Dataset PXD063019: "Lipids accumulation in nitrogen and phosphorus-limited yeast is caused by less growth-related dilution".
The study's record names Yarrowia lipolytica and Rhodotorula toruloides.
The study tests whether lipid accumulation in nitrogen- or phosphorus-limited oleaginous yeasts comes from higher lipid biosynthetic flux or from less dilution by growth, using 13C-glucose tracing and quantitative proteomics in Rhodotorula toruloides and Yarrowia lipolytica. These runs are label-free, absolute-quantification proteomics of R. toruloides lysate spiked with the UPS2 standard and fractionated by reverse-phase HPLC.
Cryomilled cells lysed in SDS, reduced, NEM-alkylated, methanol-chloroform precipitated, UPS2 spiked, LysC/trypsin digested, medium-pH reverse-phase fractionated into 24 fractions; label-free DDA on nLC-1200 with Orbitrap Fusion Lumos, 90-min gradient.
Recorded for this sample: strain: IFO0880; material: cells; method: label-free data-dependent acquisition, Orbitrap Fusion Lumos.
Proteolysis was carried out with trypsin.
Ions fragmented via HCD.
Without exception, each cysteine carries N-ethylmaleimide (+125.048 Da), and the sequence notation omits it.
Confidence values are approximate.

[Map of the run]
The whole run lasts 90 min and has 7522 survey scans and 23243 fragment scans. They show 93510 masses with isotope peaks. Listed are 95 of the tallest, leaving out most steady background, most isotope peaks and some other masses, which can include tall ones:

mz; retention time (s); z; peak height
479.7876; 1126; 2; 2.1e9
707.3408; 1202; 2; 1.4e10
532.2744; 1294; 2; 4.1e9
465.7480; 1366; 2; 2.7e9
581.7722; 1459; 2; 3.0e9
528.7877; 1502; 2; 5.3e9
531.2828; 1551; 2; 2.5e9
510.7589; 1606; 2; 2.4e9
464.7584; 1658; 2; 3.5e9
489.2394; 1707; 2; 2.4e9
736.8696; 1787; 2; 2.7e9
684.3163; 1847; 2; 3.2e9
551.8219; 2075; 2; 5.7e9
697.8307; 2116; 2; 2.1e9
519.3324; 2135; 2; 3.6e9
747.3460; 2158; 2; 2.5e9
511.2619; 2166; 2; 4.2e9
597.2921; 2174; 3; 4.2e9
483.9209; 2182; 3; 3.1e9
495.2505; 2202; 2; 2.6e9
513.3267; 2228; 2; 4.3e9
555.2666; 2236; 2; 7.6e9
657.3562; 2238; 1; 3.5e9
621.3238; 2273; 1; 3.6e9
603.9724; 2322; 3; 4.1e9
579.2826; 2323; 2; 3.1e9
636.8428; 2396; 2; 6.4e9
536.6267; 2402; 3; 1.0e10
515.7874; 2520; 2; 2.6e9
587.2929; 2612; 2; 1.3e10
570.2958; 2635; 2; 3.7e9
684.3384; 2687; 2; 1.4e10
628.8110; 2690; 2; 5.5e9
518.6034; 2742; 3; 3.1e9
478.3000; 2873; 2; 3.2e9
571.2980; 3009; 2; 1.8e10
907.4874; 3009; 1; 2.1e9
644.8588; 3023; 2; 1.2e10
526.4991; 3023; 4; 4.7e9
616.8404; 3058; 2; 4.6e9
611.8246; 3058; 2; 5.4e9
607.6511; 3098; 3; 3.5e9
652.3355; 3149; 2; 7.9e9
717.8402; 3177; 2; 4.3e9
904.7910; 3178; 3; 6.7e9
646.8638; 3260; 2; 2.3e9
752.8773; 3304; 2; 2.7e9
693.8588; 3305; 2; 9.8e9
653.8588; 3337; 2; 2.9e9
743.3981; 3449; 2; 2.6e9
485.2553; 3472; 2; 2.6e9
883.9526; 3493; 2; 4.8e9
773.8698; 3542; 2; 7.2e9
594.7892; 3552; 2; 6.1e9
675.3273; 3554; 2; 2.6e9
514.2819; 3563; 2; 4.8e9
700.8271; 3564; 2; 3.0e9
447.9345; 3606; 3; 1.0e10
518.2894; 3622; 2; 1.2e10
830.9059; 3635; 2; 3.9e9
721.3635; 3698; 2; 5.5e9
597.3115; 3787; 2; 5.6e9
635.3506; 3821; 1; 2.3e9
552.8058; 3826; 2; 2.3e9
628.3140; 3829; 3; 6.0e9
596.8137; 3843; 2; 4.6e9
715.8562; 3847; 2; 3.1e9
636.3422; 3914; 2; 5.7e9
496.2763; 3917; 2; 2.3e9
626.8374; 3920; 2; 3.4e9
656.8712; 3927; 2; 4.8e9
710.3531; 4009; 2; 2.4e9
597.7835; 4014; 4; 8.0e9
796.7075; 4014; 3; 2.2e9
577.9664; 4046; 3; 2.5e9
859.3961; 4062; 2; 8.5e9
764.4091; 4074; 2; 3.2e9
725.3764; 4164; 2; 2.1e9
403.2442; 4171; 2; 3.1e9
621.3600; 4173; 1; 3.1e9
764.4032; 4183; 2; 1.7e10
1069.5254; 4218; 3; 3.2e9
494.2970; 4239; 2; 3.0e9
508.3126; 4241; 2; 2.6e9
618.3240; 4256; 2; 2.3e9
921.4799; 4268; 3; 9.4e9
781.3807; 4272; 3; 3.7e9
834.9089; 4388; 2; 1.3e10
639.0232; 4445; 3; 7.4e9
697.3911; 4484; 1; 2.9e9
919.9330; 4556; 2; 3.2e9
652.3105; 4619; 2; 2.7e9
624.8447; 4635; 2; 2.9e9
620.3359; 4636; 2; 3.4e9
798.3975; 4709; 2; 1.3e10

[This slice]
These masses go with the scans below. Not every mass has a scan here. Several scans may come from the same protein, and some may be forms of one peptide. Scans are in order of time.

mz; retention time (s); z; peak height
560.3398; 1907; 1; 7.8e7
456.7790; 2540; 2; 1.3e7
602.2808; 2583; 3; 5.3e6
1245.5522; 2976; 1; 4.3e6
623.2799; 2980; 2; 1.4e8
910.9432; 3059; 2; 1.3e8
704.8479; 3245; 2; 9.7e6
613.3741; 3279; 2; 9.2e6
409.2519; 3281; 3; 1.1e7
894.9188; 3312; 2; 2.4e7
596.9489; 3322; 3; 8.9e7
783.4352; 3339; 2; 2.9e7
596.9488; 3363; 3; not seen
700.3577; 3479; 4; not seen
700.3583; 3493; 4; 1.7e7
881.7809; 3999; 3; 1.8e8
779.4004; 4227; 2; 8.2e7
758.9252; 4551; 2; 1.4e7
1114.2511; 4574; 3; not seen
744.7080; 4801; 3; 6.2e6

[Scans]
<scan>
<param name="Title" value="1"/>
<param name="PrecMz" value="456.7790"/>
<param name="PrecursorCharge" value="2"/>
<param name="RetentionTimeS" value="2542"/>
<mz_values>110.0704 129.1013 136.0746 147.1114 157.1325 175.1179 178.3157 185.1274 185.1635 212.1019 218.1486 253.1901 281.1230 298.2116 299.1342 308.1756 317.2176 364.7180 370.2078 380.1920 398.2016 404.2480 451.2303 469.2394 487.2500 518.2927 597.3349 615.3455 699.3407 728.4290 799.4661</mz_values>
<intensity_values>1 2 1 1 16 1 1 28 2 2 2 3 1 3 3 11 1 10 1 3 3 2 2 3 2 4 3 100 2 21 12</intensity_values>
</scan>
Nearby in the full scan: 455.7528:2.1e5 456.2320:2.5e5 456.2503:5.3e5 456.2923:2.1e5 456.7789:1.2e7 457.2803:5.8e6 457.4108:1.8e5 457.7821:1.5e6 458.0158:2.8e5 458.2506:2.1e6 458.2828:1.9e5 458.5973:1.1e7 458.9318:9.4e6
Interpreted peaks: 147.1114 y1; 218.1486 y2; 317.2176 y3; 404.2480 y4; 518.2927 y5; 615.3455 y6; 308.1756 y6^2+; 728.4290 y7; 364.7180 y7^2+; 799.4661 y8; 185.1274 b2; 298.2116 b3; 129.1013 y1-H2O; 597.3349 y6-H2O; 157.1325 a2; 212.1019 internal PN; 281.1230 internal PNS-H2O; 299.1342 internal PNS; 398.2016 internal PNSV; 469.2394 internal PNSVA
Suggested sequence: LAIPNSVAK
Match confidence: near certain
Protein: FGENESH: predicted gene_6.220 protein (FGENESH: predicted gene_6.220, A0A0K3CFU1)

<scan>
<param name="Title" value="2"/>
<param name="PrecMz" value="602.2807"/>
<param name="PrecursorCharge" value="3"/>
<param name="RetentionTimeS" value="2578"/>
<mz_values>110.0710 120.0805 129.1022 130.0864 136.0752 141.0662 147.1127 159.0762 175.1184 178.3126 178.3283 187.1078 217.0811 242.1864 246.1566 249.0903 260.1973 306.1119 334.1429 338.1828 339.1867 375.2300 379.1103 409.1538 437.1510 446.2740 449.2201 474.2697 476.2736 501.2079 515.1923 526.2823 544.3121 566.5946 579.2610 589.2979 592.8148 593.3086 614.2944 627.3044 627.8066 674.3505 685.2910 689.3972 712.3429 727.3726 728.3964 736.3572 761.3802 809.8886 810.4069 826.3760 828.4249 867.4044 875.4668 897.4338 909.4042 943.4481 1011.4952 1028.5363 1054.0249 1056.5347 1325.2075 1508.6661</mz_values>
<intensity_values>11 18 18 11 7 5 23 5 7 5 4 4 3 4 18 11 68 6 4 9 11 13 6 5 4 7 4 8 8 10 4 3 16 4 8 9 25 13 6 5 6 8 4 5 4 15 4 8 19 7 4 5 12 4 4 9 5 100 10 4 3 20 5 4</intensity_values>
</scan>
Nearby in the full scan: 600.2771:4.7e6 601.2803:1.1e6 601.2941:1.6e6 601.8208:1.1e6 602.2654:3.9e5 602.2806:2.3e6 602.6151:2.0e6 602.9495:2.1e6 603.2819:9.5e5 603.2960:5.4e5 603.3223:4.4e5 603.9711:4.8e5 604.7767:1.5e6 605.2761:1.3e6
Interpreted peaks: 175.1184 y1; 246.1566 y2; 474.2697 y4; 674.3505 y6; 761.3802 y7; 736.3572 y14^2+; 809.8886 y15^2+; 867.4044 y16^2+; 334.1429 b3; 712.3429 b7; 826.3760 b8; 897.4338 b9; 449.2201 b9^2+; 159.0762 a2; 306.1119 internal AM(+15.99)S; 110.0710 imm(H); 120.0805 imm(F)
Suggested sequence: ADFAAHVNAM(+15.99)SAEIDAR
Match confidence: near certain
Protein: Acetyl-CoA carboxylase (FGENESH: predicted gene_1.238, A0A0K3C6V6)

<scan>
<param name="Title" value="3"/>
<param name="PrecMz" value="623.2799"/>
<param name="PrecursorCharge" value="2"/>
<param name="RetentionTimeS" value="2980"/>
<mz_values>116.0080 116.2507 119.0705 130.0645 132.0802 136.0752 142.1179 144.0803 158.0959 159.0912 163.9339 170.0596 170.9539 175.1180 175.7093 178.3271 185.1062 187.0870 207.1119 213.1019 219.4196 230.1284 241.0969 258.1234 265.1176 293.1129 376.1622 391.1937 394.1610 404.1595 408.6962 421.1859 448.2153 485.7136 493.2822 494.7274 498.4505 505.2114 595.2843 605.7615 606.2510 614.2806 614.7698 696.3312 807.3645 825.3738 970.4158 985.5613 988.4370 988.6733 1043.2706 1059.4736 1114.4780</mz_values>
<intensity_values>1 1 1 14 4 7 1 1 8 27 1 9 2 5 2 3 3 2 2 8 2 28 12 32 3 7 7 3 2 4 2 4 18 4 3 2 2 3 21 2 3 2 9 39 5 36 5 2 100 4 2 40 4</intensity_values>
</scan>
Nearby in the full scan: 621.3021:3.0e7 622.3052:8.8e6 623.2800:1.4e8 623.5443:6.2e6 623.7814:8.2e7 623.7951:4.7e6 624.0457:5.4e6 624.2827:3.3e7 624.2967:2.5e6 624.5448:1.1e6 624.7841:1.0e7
Interpreted peaks: 175.1180 y1; 391.1937 y3; 448.2153 y4; 595.2843 y5; 696.3312 y6; 825.3738 y7; 988.4370 y8; 494.7274 y8^2+; 1059.4736 y9; 258.1234 b2; 421.1859 b3; 807.3645 y7-H2O; 485.7136 y8-H2O^2+; 230.1284 a2; 614.2806 precursor-H2O^2+; 614.7698 precursor-NH3^2+; 265.1176 internal YE-CO; 293.1129 internal YE; 394.1610 internal YET; 136.0752 imm(Y); 159.0912 imm(W)
Suggested sequence: WAYETFGSER
Match confidence: near certain
Protein: Acetyl-CoA carboxylase (FGENESH: predicted gene_1.238, A0A0K3C6V6)

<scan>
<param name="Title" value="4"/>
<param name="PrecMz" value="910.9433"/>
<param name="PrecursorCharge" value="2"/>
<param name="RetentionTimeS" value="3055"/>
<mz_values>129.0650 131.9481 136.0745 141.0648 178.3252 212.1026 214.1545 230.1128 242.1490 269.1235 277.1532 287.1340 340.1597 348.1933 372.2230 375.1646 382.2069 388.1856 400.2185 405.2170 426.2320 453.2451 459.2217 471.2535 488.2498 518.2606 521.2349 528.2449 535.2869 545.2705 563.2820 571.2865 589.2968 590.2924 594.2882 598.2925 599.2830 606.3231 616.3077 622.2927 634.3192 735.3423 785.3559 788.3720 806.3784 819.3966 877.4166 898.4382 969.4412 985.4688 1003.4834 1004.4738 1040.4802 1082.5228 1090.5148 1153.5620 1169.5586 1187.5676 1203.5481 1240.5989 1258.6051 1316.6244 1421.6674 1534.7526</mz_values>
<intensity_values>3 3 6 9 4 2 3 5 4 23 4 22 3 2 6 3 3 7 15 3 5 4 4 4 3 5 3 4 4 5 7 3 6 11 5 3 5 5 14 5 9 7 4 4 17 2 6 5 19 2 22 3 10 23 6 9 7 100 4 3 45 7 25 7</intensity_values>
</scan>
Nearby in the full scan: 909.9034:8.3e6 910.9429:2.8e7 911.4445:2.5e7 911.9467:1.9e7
Interpreted peaks: 590.2924 y5; 819.3966 y7; 1003.4834 y9; 1090.5148 y10; 1187.5676 y11; 594.2882 y11^2+; 1258.6051 y12; 1421.6674 y13; 1534.7526 y14; 287.1340 b3; 400.2185 b4; 563.2820 b5; 634.3192 b6; 1169.5586 y11-H2O; 1240.5989 y12-H2O; 141.0648 b2-H2O; 269.1235 b3-H2O; 382.2069 b4-H2O; 545.2705 b5-H2O; 616.3077 b6-H2O; 985.4688 b10-NH3; 372.2230 a4; 535.2869 a5; 606.3231 a6; 212.1026 internal TQ-H2O; 214.1545 internal QL-CO; 230.1128 internal TQ; 242.1490 internal QL; 277.1532 internal LY; 348.1933 internal LYA; 622.2927 internal PSTQHA; 136.0745 imm(Y)
Suggested sequence: GTQLYAPSPSTQHAYLS
Match confidence: near certain
Protein: FGENESH: predicted gene_6.220 protein (FGENESH: predicted gene_6.220, A0A0K3CFU1)

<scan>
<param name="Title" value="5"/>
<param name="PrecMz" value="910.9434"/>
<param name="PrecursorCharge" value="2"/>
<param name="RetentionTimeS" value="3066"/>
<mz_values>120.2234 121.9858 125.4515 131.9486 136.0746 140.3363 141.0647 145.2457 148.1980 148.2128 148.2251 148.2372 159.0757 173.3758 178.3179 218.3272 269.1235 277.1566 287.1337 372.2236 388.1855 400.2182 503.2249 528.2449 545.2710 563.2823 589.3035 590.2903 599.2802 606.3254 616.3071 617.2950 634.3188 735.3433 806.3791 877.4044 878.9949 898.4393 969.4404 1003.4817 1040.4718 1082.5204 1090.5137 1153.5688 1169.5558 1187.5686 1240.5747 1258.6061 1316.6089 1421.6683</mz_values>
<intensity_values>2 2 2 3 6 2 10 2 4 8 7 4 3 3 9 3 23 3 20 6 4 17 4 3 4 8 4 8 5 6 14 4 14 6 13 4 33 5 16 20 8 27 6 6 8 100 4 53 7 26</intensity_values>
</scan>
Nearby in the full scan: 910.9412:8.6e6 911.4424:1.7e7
Same precursor as scan 4 and at about the same time. Shared peaks include that scan's b5, b6, y5, y9, y10, y11, y12 and y13.
Interpreted peaks: 590.2903 y5; 1003.4817 y9; 1090.5137 y10; 1187.5686 y11; 1258.6061 y12; 1421.6683 y13; 159.0757 b2; 287.1337 b3; 400.2182 b4; 563.2823 b5; 634.3188 b6; 1169.5558 y11-H2O; 141.0647 b2-H2O; 269.1235 b3-H2O; 545.2710 b5-H2O; 616.3071 b6-H2O; 617.2950 b6-NH3; 898.4393 b9-NH3; 372.2236 a4; 606.3254 a6; 277.1566 internal LY; 136.0746 imm(Y)
Suggested sequence: GTQLYAPSPSTQHAYLS
Match confidence: near certain
Protein: FGENESH: predicted gene_6.220 protein (FGENESH: predicted gene_6.220, A0A0K3CFU1)

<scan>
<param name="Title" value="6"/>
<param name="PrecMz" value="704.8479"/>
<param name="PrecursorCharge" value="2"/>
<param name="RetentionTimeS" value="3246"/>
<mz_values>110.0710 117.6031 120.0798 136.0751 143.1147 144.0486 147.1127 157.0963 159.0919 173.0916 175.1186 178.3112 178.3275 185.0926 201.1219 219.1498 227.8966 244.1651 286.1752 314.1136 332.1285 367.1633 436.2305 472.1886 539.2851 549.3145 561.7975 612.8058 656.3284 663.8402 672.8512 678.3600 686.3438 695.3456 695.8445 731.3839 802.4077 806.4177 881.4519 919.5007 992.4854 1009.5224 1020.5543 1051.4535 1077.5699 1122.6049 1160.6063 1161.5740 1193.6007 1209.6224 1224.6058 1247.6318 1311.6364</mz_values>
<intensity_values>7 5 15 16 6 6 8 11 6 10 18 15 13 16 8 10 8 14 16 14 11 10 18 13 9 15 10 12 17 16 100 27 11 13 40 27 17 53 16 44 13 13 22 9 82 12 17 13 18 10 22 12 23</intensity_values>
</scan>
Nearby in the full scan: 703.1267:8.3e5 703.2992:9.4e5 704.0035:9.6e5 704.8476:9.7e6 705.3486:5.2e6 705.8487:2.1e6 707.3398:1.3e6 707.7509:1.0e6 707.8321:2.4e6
Interpreted peaks: 175.1186 y1; 436.2305 y3; 549.3145 y4; 678.3600 y5; 806.4177 y6; 919.5007 y7; 1020.5543 y8; 1077.5699 y9; 539.2851 y9^2+; 1224.6058 y10; 612.8058 y10^2+; 1311.6364 y11; 656.3284 y11^2+; 185.0926 b2; 332.1285 b3; 1160.6063 y10-CH4SO; 1247.6318 y11-CH4SO; 314.1136 b3-H2O; 472.1886 b5-H2O; 157.0963 a2; 672.8512 precursor-CH4SO^2+; 695.8445 precursor-H2O^2+; 120.0798 imm(F)
Suggested sequence: PSM(+15.99)GTLQELNFR
Match confidence: near certain
Protein: Acetyl-CoA carboxylase (FGENESH: predicted gene_1.238, A0A0K3C6V6)

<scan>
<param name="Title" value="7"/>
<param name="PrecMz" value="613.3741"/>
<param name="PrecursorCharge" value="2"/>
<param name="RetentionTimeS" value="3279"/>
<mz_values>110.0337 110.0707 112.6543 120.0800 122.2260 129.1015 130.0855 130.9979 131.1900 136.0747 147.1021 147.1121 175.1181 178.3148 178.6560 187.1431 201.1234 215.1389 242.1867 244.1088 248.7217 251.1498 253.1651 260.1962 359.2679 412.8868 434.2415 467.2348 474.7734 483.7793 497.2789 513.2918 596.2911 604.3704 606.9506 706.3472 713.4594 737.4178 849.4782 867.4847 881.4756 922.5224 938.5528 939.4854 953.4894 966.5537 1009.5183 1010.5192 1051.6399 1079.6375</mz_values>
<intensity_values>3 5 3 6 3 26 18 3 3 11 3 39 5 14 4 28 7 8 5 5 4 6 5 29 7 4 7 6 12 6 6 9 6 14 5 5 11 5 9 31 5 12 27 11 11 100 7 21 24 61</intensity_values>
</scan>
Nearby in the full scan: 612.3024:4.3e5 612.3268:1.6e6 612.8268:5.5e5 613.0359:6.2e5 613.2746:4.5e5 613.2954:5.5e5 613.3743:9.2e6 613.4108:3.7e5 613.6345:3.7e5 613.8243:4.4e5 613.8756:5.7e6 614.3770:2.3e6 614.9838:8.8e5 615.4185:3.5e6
Interpreted peaks: 147.1121 y1; 260.1962 y2; 359.2679 y3; 713.4594 y7; 244.1088 b2; 513.2918 b4; 867.4847 b8; 434.2415 b8^2+; 966.5537 b9; 483.7793 b9^2+; 1079.6375 b10; 129.1015 y1-H2O; 130.0855 y1-NH3; 242.1867 y2-H2O; 849.4782 b8-H2O; 474.7734 b9-H2O^2+; 938.5528 a9; 1051.6399 a10; 604.3704 precursor-H2O^2+; 201.1234 internal TV
Suggested sequence: GWLRPVGTVIK
Match confidence: very likely
Protein: MYND-type domain-containing protein (AAT19DRAFT_15964, A0A2T0A5B1)

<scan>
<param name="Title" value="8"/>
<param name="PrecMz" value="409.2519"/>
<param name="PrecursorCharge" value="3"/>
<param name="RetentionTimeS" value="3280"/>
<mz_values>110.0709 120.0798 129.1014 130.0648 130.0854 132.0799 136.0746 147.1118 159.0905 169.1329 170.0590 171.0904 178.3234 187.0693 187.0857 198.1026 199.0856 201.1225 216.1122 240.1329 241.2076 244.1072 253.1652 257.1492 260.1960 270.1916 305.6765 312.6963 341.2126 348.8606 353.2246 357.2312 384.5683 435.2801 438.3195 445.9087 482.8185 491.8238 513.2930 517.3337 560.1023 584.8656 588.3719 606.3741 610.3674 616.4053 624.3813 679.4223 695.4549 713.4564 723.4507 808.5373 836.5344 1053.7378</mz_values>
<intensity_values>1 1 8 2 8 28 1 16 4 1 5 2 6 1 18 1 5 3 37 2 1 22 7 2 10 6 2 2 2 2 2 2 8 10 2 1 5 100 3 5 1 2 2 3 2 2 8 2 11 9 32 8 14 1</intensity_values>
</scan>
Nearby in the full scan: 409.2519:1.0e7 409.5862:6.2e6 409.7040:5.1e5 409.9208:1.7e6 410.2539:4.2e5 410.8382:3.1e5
The same neutral mass as scan 7, in a different charge state and at about the same time. The peaks in common include that scan's b2, b4, y1, y2 and y7.
Interpreted peaks: 147.1118 y1; 260.1960 y2; 517.3337 y5; 616.4053 y6; 713.4564 y7; 357.2312 y7^2+; 435.2801 y8^2+; 491.8238 y9^2+; 584.8656 y10^2+; 244.1072 b2; 513.2930 b4; 257.1492 b4^2+; 305.6765 b5^2+; 129.1014 y1-H2O; 130.0854 y1-NH3; 695.4549 y7-H2O; 482.8185 y9-H2O^2+; 216.1122 a2; 201.1225 internal TV; 270.1916 internal LR; 159.0905 imm(W)
Suggested sequence: GWLRPVGTVIK
Match confidence: near certain
Protein: MYND-type domain-containing protein (AAT19DRAFT_15964, A0A2T0A5B1)

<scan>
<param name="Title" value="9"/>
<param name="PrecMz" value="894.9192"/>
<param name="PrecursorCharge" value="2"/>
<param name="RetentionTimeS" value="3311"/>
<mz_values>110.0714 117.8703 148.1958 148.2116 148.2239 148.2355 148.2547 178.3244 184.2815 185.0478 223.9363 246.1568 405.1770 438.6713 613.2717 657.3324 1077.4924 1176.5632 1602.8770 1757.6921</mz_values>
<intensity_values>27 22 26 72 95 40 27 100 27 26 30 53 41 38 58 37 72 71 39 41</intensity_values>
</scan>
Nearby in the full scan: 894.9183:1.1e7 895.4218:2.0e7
Interpreted peaks: 246.1568 y2; 1077.4924 y10; 1176.5632 y11; 405.1770 b4; 613.2717 b6; 110.0714 imm(H)
Suggested sequence: ADFAAHVNAMSAEIDAR
Match confidence: very likely
Protein: Acetyl-CoA carboxylase (FGENESH: predicted gene_1.238, A0A0K3C6V6)

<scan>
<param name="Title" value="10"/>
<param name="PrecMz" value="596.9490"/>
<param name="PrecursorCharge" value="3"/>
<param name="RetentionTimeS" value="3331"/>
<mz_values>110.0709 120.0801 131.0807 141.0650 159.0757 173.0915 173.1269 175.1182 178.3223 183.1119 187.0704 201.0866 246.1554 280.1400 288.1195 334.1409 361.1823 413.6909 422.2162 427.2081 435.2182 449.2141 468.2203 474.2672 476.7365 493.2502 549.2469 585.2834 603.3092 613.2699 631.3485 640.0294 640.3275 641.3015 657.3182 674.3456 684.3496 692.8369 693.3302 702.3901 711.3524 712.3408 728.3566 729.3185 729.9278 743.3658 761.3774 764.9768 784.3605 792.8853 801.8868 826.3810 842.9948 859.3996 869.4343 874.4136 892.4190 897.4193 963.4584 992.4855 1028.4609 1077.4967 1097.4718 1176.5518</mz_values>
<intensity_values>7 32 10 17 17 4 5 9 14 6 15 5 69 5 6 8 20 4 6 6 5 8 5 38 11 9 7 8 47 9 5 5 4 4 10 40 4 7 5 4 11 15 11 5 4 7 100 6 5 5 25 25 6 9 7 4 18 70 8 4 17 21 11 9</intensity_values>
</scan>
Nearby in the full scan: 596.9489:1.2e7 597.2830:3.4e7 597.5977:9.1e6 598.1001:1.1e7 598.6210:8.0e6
The same neutral mass as scan 9, in a different charge state and at about the same time. Shared peaks include scan 9's b6, y2 and y10.
Interpreted peaks: 175.1182 y1; 246.1554 y2; 361.1823 y3; 474.2672 y4; 603.3092 y5; 674.3456 y6; 761.3774 y7; 892.4190 y8; 963.4584 y9; 1077.4967 y10; 657.3182 y12^2+; 692.8369 y13^2+; 728.3566 y14^2+; 801.8868 y15^2+; 859.3996 y16^2+; 187.0704 b2; 334.1409 b3; 613.2699 b6; 712.3408 b7; 826.3810 b8; 413.6909 b8^2+; 897.4193 b9; 449.2141 b9^2+; 1028.4609 b10; 743.3658 y7-H2O; 874.4136 y8-H2O; 792.8853 y15-H2O^2+; 1097.4718 b11-H2O; 549.2469 b11-H2O^2+; 159.0757 a2; 684.3496 a7; 173.0915 internal AE-CO; 201.0866 internal AE; 280.1400 internal AAH; 288.1195 internal SAE; 422.2162 internal AHVN; 427.2081 internal FAAH; 110.0709 imm(H); 120.0801 imm(F)
Suggested sequence: ADFAAHVNAMSAEIDAR
Match confidence: near certain
Protein: Acetyl-CoA carboxylase (FGENESH: predicted gene_1.238, A0A0K3C6V6)

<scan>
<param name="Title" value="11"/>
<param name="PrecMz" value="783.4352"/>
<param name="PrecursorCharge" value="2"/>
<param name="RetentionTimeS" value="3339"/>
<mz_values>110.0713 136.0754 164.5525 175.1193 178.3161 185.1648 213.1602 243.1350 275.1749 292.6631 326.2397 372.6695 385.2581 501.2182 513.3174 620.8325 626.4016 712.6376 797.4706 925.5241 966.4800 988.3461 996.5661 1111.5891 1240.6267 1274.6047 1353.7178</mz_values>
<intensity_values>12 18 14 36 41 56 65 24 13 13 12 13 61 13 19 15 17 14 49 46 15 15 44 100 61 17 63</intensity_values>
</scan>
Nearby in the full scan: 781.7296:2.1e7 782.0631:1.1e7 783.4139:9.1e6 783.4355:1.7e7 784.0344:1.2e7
Interpreted peaks: 175.1193 y1; 385.2581 y3; 513.3174 y4; 626.4016 y5; 797.4706 y7; 925.5241 y8; 996.5661 y9; 1111.5891 y10; 1240.6267 y11; 1353.7178 y12; 213.1602 b2; 185.1648 a2; 243.1350 internal LE
Suggested sequence: IVLEDAQGNIQPIR
Match confidence: near certain
Protein: Acetyl-CoA carboxylase (FGENESH: predicted gene_1.238, A0A0K3C6V6)

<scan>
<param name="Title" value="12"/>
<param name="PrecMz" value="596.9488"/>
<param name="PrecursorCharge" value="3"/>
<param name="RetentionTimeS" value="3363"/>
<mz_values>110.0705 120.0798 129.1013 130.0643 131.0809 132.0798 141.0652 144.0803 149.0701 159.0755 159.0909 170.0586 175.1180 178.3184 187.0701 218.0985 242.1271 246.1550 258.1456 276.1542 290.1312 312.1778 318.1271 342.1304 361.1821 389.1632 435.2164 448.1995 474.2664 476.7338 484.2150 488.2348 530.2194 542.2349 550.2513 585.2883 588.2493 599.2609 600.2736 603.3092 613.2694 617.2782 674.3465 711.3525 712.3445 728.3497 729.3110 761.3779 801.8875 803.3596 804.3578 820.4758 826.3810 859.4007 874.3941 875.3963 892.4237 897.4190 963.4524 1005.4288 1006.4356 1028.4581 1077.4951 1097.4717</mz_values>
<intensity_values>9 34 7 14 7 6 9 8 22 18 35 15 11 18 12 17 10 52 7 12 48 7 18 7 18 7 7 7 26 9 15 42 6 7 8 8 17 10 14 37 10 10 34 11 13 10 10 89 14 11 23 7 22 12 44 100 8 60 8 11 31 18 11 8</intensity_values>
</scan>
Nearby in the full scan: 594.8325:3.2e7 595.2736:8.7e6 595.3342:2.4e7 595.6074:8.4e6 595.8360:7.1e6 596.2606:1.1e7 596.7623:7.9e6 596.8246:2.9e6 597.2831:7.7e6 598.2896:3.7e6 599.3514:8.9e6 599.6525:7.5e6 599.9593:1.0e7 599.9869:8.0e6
The same precursor as scan 10. Shared peaks include that scan's y6, y7, y8, y9, y10, y14^2+, y15^2+ and y16^2+.
Interpreted peaks: 175.1180 y1; 246.1550 y2; 361.1821 y3; 474.2664 y4; 603.3092 y5; 674.3465 y6; 761.3779 y7; 892.4237 y8; 963.4524 y9; 1077.4951 y10; 728.3497 y14^2+; 801.8875 y15^2+; 859.4007 y16^2+; 187.0701 b2; 613.2694 b6; 712.3445 b7; 826.3810 b8; 897.4190 b9; 1028.4581 b10; 875.3963 y8-NH3; 1097.4717 b11-H2O; 159.0755 a2; 110.0705 imm(H); 120.0798 imm(F)
Suggested sequence: ADFAAHVNAMSAEIDAR
Match confidence: near certain
Protein: Acetyl-CoA carboxylase (FGENESH: predicted gene_1.238, A0A0K3C6V6)

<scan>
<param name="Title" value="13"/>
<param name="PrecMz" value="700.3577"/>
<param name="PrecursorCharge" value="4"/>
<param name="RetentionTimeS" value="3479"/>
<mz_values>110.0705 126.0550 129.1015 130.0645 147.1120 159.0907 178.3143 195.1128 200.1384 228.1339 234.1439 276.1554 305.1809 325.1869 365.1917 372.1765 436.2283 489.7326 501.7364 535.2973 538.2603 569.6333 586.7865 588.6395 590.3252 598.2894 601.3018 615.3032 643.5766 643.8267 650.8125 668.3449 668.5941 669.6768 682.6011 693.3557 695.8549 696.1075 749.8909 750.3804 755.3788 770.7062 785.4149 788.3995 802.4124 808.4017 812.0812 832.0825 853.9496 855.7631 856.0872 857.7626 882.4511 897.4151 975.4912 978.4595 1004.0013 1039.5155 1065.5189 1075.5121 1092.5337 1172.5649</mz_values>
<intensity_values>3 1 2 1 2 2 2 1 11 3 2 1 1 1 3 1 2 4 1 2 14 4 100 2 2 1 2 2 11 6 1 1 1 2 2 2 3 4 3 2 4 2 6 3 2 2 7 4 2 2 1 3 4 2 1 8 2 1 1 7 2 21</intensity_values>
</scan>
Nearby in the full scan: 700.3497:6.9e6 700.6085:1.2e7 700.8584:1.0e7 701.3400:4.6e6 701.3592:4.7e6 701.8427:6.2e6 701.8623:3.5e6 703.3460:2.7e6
Interpreted peaks: 147.1120 y1; 234.1439 y2; 305.1809 y3; 749.8909 y14^2+; 785.4149 y15^2+; 853.9496 y16^2+; 569.6333 y16^3+; 882.4511 y17^2+; 588.6395 y17^3+; 975.4912 y18^2+; 1004.0013 y19^2+; 669.6768 y19^3+; 1039.5155 y20^2+; 693.3557 y20^3+; 755.3788 y21^3+; 788.3995 y22^3+; 812.0812 y23^3+; 857.7626 y24^3+; 643.5766 y24^4+; 668.3449 y25^4+; 682.6011 y26^4+; 228.1339 b3; 365.1917 b4; 436.2283 b5; 535.2973 b6; 1092.5337 b11; 615.3032 b12^2+; 650.8125 b13^2+; 770.7062 b22^3+; 808.4017 b23^3+; 832.0825 b24^3+; 855.7631 b25^3+; 129.1015 y1-H2O; 200.1384 a3; 695.8549 precursor-H2O^4+; 696.1075 precursor-NH3^4+; 110.0705 imm(H); 159.0907 imm(W); 643.8267 y24^4+ isotope; 668.5941 y25^4+ isotope
Suggested sequence: AGVHAVWAGWGHASENPRLPESLAASK
Match confidence: near certain
Protein: Acetyl-CoA carboxylase (FGENESH: predicted gene_1.238, A0A0K3C6V6)

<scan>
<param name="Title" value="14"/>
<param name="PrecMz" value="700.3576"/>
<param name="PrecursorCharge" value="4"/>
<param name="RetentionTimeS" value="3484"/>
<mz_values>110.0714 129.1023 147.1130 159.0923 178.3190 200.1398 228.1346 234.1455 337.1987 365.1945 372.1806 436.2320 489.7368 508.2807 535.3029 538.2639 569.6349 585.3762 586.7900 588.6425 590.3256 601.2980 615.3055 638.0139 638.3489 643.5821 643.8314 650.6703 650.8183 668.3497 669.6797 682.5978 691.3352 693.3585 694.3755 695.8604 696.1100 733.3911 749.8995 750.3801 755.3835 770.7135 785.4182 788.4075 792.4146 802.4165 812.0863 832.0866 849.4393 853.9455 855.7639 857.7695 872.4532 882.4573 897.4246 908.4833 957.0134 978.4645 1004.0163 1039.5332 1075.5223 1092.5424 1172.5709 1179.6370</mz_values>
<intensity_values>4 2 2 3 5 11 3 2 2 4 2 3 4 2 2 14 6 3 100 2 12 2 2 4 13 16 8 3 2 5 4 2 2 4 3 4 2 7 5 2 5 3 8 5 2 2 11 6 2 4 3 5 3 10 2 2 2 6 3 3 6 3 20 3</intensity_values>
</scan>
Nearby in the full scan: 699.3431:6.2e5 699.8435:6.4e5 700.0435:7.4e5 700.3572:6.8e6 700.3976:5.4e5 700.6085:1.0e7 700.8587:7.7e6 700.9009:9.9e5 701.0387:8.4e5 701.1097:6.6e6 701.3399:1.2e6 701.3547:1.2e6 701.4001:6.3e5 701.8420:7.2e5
Same precursor as scan 13 and at about the same time. Recurring here: that scan's y20^3+, y21^3+, y22^3+, y23^3+, y24^3+, y24^4+, y25^4+ and y26^4+.
Interpreted peaks: 147.1130 y1; 234.1455 y2; 749.8995 y14^2+; 785.4182 y15^2+; 853.9455 y16^2+; 569.6349 y16^3+; 882.4573 y17^2+; 588.6425 y17^3+; 650.6703 y18^3+; 1004.0163 y19^2+; 669.6797 y19^3+; 1039.5332 y20^2+; 693.3585 y20^3+; 755.3835 y21^3+; 788.4075 y22^3+; 812.0863 y23^3+; 857.7695 y24^3+; 643.5821 y24^4+; 668.3497 y25^4+; 682.5978 y26^4+; 228.1346 b3; 365.1945 b4; 436.2320 b5; 535.3029 b6; 792.4146 b8; 849.4393 b9; 1092.5424 b11; 615.3055 b12^2+; 650.8183 b13^2+; 770.7135 b22^3+; 832.0866 b24^3+; 855.7639 b25^3+; 129.1023 y1-H2O; 200.1398 a3; 337.1987 a4; 695.8604 precursor-H2O^4+; 696.1100 precursor-NH3^4+; 110.0714 imm(H); 159.0923 imm(W); 643.8314 y24^4+ isotope
Suggested sequence: AGVHAVWAGWGHASENPRLPESLAASK
Match confidence: near certain
Protein: Acetyl-CoA carboxylase (FGENESH: predicted gene_1.238, A0A0K3C6V6)

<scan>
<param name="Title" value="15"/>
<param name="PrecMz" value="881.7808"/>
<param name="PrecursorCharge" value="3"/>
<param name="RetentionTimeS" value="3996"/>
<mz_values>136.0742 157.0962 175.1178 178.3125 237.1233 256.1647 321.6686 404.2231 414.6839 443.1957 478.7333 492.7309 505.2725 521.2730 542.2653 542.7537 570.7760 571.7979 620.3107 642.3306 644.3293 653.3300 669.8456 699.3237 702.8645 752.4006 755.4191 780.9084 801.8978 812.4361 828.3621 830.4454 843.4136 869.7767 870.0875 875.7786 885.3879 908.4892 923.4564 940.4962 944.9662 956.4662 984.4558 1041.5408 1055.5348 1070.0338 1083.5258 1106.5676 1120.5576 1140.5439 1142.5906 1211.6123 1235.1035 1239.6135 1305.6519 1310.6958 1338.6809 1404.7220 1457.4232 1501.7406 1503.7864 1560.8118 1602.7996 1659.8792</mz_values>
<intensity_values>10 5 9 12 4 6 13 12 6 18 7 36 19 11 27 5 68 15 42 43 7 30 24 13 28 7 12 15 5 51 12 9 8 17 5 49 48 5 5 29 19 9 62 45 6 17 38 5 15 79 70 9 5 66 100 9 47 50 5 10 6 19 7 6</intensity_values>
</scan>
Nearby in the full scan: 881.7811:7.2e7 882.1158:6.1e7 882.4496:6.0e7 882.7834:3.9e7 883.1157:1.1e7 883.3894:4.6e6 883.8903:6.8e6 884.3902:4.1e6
Interpreted peaks: 175.1178 y1; 404.2231 y3; 505.2725 y4; 642.3306 y5; 321.6686 y5^2+; 755.4191 y6; 812.4361 y7; 940.4962 y8; 1041.5408 y9; 521.2730 y9^2+; 1142.5906 y10; 571.7979 y10^2+; 1305.6519 y11; 653.3300 y11^2+; 1404.7220 y12; 702.8645 y12^2+; 1503.7864 y13; 752.4006 y13^2+; 1560.8118 y14; 780.9084 y14^2+; 1659.8792 y15; 830.4454 y15^2+; 908.4892 y17^2+; 699.3237 b6; 828.3621 b7; 414.6839 b7^2+; 885.3879 b8; 443.1957 b8^2+; 984.4558 b9; 492.7309 b9^2+; 1083.5258 b10; 542.2653 b10^2+; 1140.5439 b11; 570.7760 b11^2+; 1239.6135 b12; 620.3107 b12^2+; 1338.6809 b13; 669.8456 b13^2+; 1501.7406 b14; 1602.7996 b15; 801.8978 b15^2+; 944.9662 b18^2+; 1070.0338 b20^2+; 1120.5576 b21^2+; 1235.1035 b23^2+; 644.3293 y11-H2O^2+; 843.4136 b16-H2O^2+; 956.4662 a9; 1055.5348 a10; 1211.6123 a12; 875.7786 precursor-H2O^3+; 157.0962 internal GV; 256.1647 internal GVV; 136.0742 imm(Y)
Suggested sequence: CRGSAVEGVVGVVYTTQGIHTTQR
Match confidence: near certain
Protein: FGENESH: predicted gene_6.220 protein (FGENESH: predicted gene_6.220, A0A0K3CFU1)

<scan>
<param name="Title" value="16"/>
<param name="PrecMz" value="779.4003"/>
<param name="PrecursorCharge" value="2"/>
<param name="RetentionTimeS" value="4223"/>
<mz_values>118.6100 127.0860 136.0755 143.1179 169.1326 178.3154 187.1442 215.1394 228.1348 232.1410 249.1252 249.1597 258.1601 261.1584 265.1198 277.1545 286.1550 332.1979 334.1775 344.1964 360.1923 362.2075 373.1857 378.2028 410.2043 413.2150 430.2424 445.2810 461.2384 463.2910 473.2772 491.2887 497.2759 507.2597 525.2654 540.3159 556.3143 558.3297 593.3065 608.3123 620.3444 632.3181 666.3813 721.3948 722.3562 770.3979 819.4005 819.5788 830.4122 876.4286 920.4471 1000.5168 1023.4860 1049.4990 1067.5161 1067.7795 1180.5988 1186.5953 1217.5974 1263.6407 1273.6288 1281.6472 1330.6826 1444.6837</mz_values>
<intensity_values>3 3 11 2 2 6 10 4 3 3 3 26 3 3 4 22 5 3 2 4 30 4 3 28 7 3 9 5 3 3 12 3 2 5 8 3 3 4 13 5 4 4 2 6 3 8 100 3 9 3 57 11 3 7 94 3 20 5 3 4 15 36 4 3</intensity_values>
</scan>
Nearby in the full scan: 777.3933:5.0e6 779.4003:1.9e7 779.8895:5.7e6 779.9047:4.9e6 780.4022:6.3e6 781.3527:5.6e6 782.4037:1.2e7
Interpreted peaks: 232.1410 y2; 430.2424 y4; 593.3065 y5; 819.4005 y7; 410.2043 y7^2+; 920.4471 y8; 1067.5161 y9; 1180.5988 y10; 1281.6472 y11; 277.1545 b2; 378.2028 b3; 491.2887 b4; 413.2150 y4-NH3; 1049.4990 y9-H2O; 1263.6407 y11-H2O; 632.3181 y11-H2O^2+; 360.1923 b3-H2O; 473.2772 b4-H2O; 620.3444 b5-H2O; 721.3948 b6-H2O; 249.1597 a2; 463.2910 a4; 770.3979 precursor-H2O^2+; 187.1442 internal TI-CO; 215.1394 internal TI; 249.1252 internal FT; 261.1584 internal IF; 265.1198 internal YT; 344.1964 internal TIF-H2O; 362.2075 internal TIF; 136.0755 imm(Y)
Suggested sequence: IYTIFTPEYPTGR
Match confidence: near certain
Protein: Acetyl-CoA carboxylase (FGENESH: predicted gene_1.238, A0A0K3C6V6)

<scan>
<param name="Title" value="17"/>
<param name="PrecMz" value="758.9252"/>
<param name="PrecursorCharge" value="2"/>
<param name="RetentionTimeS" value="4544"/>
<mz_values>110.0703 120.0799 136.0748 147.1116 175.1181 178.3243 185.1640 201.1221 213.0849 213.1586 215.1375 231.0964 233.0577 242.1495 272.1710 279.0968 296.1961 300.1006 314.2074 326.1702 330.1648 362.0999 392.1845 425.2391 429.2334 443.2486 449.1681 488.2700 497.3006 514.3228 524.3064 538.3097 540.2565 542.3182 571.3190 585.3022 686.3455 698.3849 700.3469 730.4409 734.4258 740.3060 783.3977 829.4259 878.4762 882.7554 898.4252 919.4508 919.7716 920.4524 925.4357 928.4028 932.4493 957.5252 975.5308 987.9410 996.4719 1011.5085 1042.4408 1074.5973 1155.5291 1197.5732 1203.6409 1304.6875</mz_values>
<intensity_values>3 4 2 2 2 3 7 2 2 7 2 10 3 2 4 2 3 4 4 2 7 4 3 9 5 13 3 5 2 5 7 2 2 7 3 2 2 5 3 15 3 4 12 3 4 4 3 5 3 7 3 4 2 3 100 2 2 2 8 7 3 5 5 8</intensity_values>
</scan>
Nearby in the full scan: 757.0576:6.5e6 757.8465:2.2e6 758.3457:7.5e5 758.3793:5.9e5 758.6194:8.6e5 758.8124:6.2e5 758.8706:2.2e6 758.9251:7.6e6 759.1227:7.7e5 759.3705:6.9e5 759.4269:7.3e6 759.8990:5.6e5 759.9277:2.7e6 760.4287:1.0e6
Interpreted peaks: 147.1116 y1; 538.3097 y4; 734.4258 y6; 878.4762 y8; 975.5308 y9; 488.2700 y9^2+; 1074.5973 y10; 1203.6409 y11; 1304.6875 y12; 213.1586 b2; 314.2074 b3; 443.2486 b4; 542.3182 b5; 957.5252 y9-H2O; 296.1961 b3-H2O; 425.2391 b4-H2O; 524.3064 b5-H2O; 185.1640 a2; 514.3228 a5; 213.0849 internal TE-H2O; 215.1375 internal LT; 231.0964 internal TE; 326.1702 internal EVP; 330.1648 internal TEV; 585.3022 internal PGSPVF; 120.0799 imm(F)
Suggested sequence: VLTEVPGSPVFIMK
Match confidence: near certain
Protein: Acetyl-CoA carboxylase (FGENESH: predicted gene_1.238, A0A0K3C6V6)

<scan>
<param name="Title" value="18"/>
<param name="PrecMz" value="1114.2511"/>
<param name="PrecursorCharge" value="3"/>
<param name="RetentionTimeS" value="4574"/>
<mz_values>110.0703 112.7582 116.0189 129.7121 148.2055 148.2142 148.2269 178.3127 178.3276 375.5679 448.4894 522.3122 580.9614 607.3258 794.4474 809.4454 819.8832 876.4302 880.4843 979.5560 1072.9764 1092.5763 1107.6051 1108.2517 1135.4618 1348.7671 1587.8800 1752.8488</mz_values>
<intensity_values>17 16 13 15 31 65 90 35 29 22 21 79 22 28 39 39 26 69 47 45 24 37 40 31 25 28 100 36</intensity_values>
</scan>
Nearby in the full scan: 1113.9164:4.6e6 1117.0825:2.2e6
Interpreted peaks: 522.3122 y4; 809.4454 y7; 880.4843 y8; 979.5560 y9; 1107.6051 y10; 1348.7671 y12; 1587.8800 y15; 794.4474 y15^2+; 607.3258 b5; 819.8832 b15^2+; 876.4302 b16^2+; 110.0703 imm(H)
Suggested sequence: LQVEHPTTEM(+15.99)VSGVNLPAAQLQVAMGVPLHR picked at isotope +2
Match confidence: very likely
Protein: Acetyl-CoA carboxylase (FGENESH: predicted gene_1.238, A0A0K3C6V6)

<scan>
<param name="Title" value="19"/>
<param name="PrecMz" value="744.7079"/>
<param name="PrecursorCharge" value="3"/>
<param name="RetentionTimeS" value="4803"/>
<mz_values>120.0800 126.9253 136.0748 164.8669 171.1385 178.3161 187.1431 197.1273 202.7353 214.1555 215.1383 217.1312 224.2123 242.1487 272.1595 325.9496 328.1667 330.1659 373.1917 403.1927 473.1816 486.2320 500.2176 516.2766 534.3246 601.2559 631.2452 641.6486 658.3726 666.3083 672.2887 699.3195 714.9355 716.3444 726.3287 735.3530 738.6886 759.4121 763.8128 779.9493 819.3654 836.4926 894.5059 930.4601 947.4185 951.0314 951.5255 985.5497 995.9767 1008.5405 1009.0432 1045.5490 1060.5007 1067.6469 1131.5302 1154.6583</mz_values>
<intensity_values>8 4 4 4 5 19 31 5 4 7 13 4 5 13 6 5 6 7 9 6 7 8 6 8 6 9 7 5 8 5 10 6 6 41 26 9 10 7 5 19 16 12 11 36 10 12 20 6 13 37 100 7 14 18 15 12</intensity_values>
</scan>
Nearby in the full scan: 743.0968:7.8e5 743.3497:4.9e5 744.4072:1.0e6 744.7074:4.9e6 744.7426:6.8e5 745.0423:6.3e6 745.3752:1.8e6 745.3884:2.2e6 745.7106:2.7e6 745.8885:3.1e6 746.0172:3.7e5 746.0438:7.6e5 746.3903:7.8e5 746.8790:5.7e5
Interpreted peaks: 486.2320 y4; 601.2559 y5; 672.2887 y6; 819.3654 y7; 947.4185 y8; 1060.5007 y9; 1131.5302 y10; 930.4601 y16^2+; 995.9767 y17^2+; 242.1487 b2; 373.1917 b3; 735.3530 y13-NH3^2+; 214.1555 a2; 120.0800 imm(F); 136.0748 imm(Y)
Suggested sequence: QLMPIYQQVALQFADSHDK
Match confidence: near certain
Protein: Acetyl-CoA carboxylase (FGENESH: predicted gene_1.238, A0A0K3C6V6)

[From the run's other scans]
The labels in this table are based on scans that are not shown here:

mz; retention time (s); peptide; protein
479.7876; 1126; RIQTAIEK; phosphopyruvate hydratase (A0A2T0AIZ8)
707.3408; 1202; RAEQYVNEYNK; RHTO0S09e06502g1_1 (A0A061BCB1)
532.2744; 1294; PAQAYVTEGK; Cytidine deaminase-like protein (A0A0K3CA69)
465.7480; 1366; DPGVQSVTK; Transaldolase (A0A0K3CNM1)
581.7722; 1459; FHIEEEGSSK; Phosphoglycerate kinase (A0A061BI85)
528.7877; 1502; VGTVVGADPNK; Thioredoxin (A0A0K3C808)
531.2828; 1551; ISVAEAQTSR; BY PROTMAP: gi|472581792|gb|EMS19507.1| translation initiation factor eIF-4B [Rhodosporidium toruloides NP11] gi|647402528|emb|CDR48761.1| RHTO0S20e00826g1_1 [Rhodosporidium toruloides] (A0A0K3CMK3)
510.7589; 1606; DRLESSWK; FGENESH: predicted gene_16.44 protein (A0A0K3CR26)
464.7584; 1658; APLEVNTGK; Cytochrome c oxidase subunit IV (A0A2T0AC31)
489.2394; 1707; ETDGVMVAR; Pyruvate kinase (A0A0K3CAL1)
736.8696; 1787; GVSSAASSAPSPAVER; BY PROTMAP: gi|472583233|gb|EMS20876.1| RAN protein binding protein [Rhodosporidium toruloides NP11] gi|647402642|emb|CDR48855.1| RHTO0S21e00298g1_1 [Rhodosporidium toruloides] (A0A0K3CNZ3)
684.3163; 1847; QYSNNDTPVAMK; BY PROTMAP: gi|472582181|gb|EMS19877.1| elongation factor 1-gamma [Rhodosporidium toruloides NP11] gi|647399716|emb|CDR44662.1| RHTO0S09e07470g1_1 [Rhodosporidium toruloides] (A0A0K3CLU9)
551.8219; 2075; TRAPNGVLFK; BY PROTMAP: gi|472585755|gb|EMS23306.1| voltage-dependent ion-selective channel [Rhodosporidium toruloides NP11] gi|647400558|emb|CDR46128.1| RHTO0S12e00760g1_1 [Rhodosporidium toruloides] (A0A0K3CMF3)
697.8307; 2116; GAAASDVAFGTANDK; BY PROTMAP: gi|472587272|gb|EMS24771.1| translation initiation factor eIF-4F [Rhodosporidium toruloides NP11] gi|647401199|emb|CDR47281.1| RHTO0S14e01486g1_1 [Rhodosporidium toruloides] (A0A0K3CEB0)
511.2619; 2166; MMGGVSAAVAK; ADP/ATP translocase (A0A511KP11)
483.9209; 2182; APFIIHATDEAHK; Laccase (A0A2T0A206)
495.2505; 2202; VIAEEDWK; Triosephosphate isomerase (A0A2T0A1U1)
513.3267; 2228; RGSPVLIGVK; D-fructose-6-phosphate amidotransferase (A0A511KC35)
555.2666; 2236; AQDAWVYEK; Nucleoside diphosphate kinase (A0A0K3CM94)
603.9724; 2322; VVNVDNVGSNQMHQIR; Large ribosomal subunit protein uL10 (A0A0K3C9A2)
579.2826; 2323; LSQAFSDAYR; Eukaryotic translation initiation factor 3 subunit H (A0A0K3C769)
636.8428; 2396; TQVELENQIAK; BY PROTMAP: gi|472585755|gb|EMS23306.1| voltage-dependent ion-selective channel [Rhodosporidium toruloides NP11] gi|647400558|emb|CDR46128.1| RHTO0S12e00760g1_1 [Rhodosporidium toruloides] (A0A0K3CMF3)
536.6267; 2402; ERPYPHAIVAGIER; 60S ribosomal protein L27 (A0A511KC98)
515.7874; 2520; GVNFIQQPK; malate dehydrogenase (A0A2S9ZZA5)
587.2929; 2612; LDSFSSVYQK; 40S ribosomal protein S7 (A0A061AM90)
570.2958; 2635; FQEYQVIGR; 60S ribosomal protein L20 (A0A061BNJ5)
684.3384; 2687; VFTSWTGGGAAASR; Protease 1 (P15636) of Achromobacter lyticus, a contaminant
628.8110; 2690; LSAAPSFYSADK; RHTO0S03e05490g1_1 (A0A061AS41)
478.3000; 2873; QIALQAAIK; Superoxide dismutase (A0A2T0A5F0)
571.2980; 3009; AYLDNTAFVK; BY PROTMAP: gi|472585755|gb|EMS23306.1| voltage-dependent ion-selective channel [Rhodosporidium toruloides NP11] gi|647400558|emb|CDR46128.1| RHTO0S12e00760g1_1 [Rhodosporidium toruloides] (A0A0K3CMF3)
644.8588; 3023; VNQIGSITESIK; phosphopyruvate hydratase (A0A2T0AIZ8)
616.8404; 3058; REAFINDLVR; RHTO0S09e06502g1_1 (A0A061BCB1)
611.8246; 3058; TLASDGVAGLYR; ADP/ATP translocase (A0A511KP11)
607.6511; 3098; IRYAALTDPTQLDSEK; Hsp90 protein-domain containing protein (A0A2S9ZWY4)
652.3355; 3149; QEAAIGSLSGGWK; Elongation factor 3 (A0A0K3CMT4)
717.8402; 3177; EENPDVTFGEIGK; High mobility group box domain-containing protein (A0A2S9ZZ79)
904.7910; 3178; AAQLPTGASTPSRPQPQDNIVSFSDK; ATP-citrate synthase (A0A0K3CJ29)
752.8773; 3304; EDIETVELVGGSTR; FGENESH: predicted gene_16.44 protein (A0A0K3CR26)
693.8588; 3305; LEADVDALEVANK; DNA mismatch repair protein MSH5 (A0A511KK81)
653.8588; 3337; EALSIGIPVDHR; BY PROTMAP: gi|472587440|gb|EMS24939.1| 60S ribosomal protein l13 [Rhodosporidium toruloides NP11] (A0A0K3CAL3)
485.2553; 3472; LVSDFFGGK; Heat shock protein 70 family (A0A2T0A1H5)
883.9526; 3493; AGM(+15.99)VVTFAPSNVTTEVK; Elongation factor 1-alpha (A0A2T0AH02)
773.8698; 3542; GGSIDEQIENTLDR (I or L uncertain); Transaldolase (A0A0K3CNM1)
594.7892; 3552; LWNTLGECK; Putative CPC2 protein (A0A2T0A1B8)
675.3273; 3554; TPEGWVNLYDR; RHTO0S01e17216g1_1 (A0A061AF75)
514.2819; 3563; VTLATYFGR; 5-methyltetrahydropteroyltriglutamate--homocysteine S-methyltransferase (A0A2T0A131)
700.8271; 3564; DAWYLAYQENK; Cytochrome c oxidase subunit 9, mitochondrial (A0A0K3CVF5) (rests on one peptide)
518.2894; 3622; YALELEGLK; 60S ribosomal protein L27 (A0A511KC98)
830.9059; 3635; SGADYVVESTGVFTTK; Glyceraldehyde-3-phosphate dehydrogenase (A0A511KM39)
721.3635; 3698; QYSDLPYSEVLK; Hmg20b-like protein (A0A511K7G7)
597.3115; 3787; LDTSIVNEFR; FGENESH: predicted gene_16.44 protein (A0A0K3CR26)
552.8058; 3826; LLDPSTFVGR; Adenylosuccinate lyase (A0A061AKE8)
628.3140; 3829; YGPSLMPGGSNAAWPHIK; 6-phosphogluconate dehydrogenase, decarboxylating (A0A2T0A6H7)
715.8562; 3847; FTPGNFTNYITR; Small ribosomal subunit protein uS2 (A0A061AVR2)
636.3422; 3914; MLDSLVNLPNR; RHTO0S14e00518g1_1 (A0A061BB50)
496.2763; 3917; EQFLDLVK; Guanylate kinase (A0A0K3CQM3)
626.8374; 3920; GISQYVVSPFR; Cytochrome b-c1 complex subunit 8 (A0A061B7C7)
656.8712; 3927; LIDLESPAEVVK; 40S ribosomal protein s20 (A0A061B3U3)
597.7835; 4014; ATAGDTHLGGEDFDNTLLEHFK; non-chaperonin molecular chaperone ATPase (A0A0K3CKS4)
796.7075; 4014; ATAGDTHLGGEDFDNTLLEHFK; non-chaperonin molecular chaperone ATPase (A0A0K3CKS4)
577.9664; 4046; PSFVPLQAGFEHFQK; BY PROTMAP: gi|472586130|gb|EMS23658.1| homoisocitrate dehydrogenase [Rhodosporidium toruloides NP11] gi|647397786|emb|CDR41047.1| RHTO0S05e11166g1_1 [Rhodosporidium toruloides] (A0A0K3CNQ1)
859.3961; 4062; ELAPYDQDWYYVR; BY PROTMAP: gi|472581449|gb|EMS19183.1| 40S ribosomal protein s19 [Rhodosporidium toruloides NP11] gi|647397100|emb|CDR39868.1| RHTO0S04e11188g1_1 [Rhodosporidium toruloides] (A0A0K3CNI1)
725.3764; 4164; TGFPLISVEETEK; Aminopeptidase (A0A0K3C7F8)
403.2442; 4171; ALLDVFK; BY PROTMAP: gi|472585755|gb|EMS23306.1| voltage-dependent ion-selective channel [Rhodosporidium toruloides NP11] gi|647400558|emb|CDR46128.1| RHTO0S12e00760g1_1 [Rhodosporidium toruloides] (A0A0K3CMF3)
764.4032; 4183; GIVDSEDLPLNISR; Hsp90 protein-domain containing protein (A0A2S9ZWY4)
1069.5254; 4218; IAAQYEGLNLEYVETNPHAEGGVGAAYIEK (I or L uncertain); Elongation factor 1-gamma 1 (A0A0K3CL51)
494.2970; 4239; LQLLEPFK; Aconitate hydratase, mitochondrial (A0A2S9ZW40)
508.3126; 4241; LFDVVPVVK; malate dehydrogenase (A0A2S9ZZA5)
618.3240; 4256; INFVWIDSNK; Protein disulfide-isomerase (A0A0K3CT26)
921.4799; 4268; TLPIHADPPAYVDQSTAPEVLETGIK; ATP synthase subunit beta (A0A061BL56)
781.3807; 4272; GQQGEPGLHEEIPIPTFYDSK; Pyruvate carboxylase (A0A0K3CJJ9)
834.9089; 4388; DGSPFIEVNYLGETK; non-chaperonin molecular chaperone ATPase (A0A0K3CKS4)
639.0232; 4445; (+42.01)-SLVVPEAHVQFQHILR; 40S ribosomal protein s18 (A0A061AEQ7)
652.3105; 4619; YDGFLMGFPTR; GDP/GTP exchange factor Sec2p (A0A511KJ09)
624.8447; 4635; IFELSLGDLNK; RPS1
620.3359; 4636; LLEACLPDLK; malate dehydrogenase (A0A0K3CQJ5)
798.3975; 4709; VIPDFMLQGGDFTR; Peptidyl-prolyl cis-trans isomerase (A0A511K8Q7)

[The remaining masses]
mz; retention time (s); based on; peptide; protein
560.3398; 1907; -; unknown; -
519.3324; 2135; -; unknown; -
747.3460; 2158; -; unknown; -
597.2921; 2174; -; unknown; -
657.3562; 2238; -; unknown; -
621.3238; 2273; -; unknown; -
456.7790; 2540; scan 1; LAIPNSVAK; FGENESH: predicted gene_6.220 protein (A0A0K3CFU1)
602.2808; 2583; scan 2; ADFAAHVNAM(+15.99)SAEIDAR; Acetyl-CoA carboxylase (A0A0K3C6V6)
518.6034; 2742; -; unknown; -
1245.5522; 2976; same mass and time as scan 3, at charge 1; WAYETFGSER; Acetyl-CoA carboxylase (A0A0K3C6V6)
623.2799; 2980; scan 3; WAYETFGSER; Acetyl-CoA carboxylase (A0A0K3C6V6)
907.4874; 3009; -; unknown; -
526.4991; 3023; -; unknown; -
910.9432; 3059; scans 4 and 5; GTQLYAPSPSTQHAYLS; FGENESH: predicted gene_6.220 protein (A0A0K3CFU1)
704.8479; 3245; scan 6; PSM(+15.99)GTLQELNFR; Acetyl-CoA carboxylase (A0A0K3C6V6)
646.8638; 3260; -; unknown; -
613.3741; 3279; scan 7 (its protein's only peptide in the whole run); GWLRPVGTVIK; MYND-type domain-containing protein (A0A2T0A5B1) (rests on one peptide)
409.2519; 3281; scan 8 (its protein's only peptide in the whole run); GWLRPVGTVIK; MYND-type domain-containing protein (A0A2T0A5B1) (rests on one peptide)
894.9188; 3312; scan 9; ADFAAHVNAMSAEIDAR; Acetyl-CoA carboxylase (A0A0K3C6V6)
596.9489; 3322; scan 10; ADFAAHVNAMSAEIDAR; Acetyl-CoA carboxylase (A0A0K3C6V6)
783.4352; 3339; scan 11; IVLEDAQGNIQPIR; Acetyl-CoA carboxylase (A0A0K3C6V6)
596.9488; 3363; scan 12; ADFAAHVNAMSAEIDAR; Acetyl-CoA carboxylase (A0A0K3C6V6)
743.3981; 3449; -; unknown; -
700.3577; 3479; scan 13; AGVHAVWAGWGHASENPRLPESLAASK; Acetyl-CoA carboxylase (A0A0K3C6V6)
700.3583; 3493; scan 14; AGVHAVWAGWGHASENPRLPESLAASK; Acetyl-CoA carboxylase (A0A0K3C6V6)
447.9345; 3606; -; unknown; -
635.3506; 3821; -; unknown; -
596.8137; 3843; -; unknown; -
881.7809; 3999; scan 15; CRGSAVEGVVGVVYTTQGIHTTQR; FGENESH: predicted gene_6.220 protein (A0A0K3CFU1)
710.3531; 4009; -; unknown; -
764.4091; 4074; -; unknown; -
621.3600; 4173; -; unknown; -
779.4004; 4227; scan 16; IYTIFTPEYPTGR; Acetyl-CoA carboxylase (A0A0K3C6V6)
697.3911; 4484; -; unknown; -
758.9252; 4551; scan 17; VLTEVPGSPVFIMK; Acetyl-CoA carboxylase (A0A0K3C6V6)
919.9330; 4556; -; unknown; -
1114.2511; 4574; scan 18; LQVEHPTTEM(+15.99)VSGVNLPAAQLQVAMGVPLHR picked at isotope +2; Acetyl-CoA carboxylase (A0A0K3C6V6)
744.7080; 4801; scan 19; QLMPIYQQVALQFADSHDK; Acetyl-CoA carboxylase (A0A0K3C6V6)

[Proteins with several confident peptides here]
- Scans 1, 4, 5 and 15: 3 peptides of FGENESH: predicted gene_6.220 protein (FGENESH: predicted gene_6.220, A0A0K3CFU1). These scans cover residues 77-93, 237-260 and 270-278 of its 305 residues.
- Scans 2, 3, 6, 9, 10, 11, 12, 13, 14, 16, 17, 18 and 19: 9 peptides of Acetyl-CoA carboxylase (FGENESH: predicted gene_1.238, A0A0K3C6V6). These scans cover residues 82-91, 142-168, 278-291, 384-414, 470-481, 1241-1257, 1431-1444, 1569-1581 and 2083-2101 of its 2233 residues.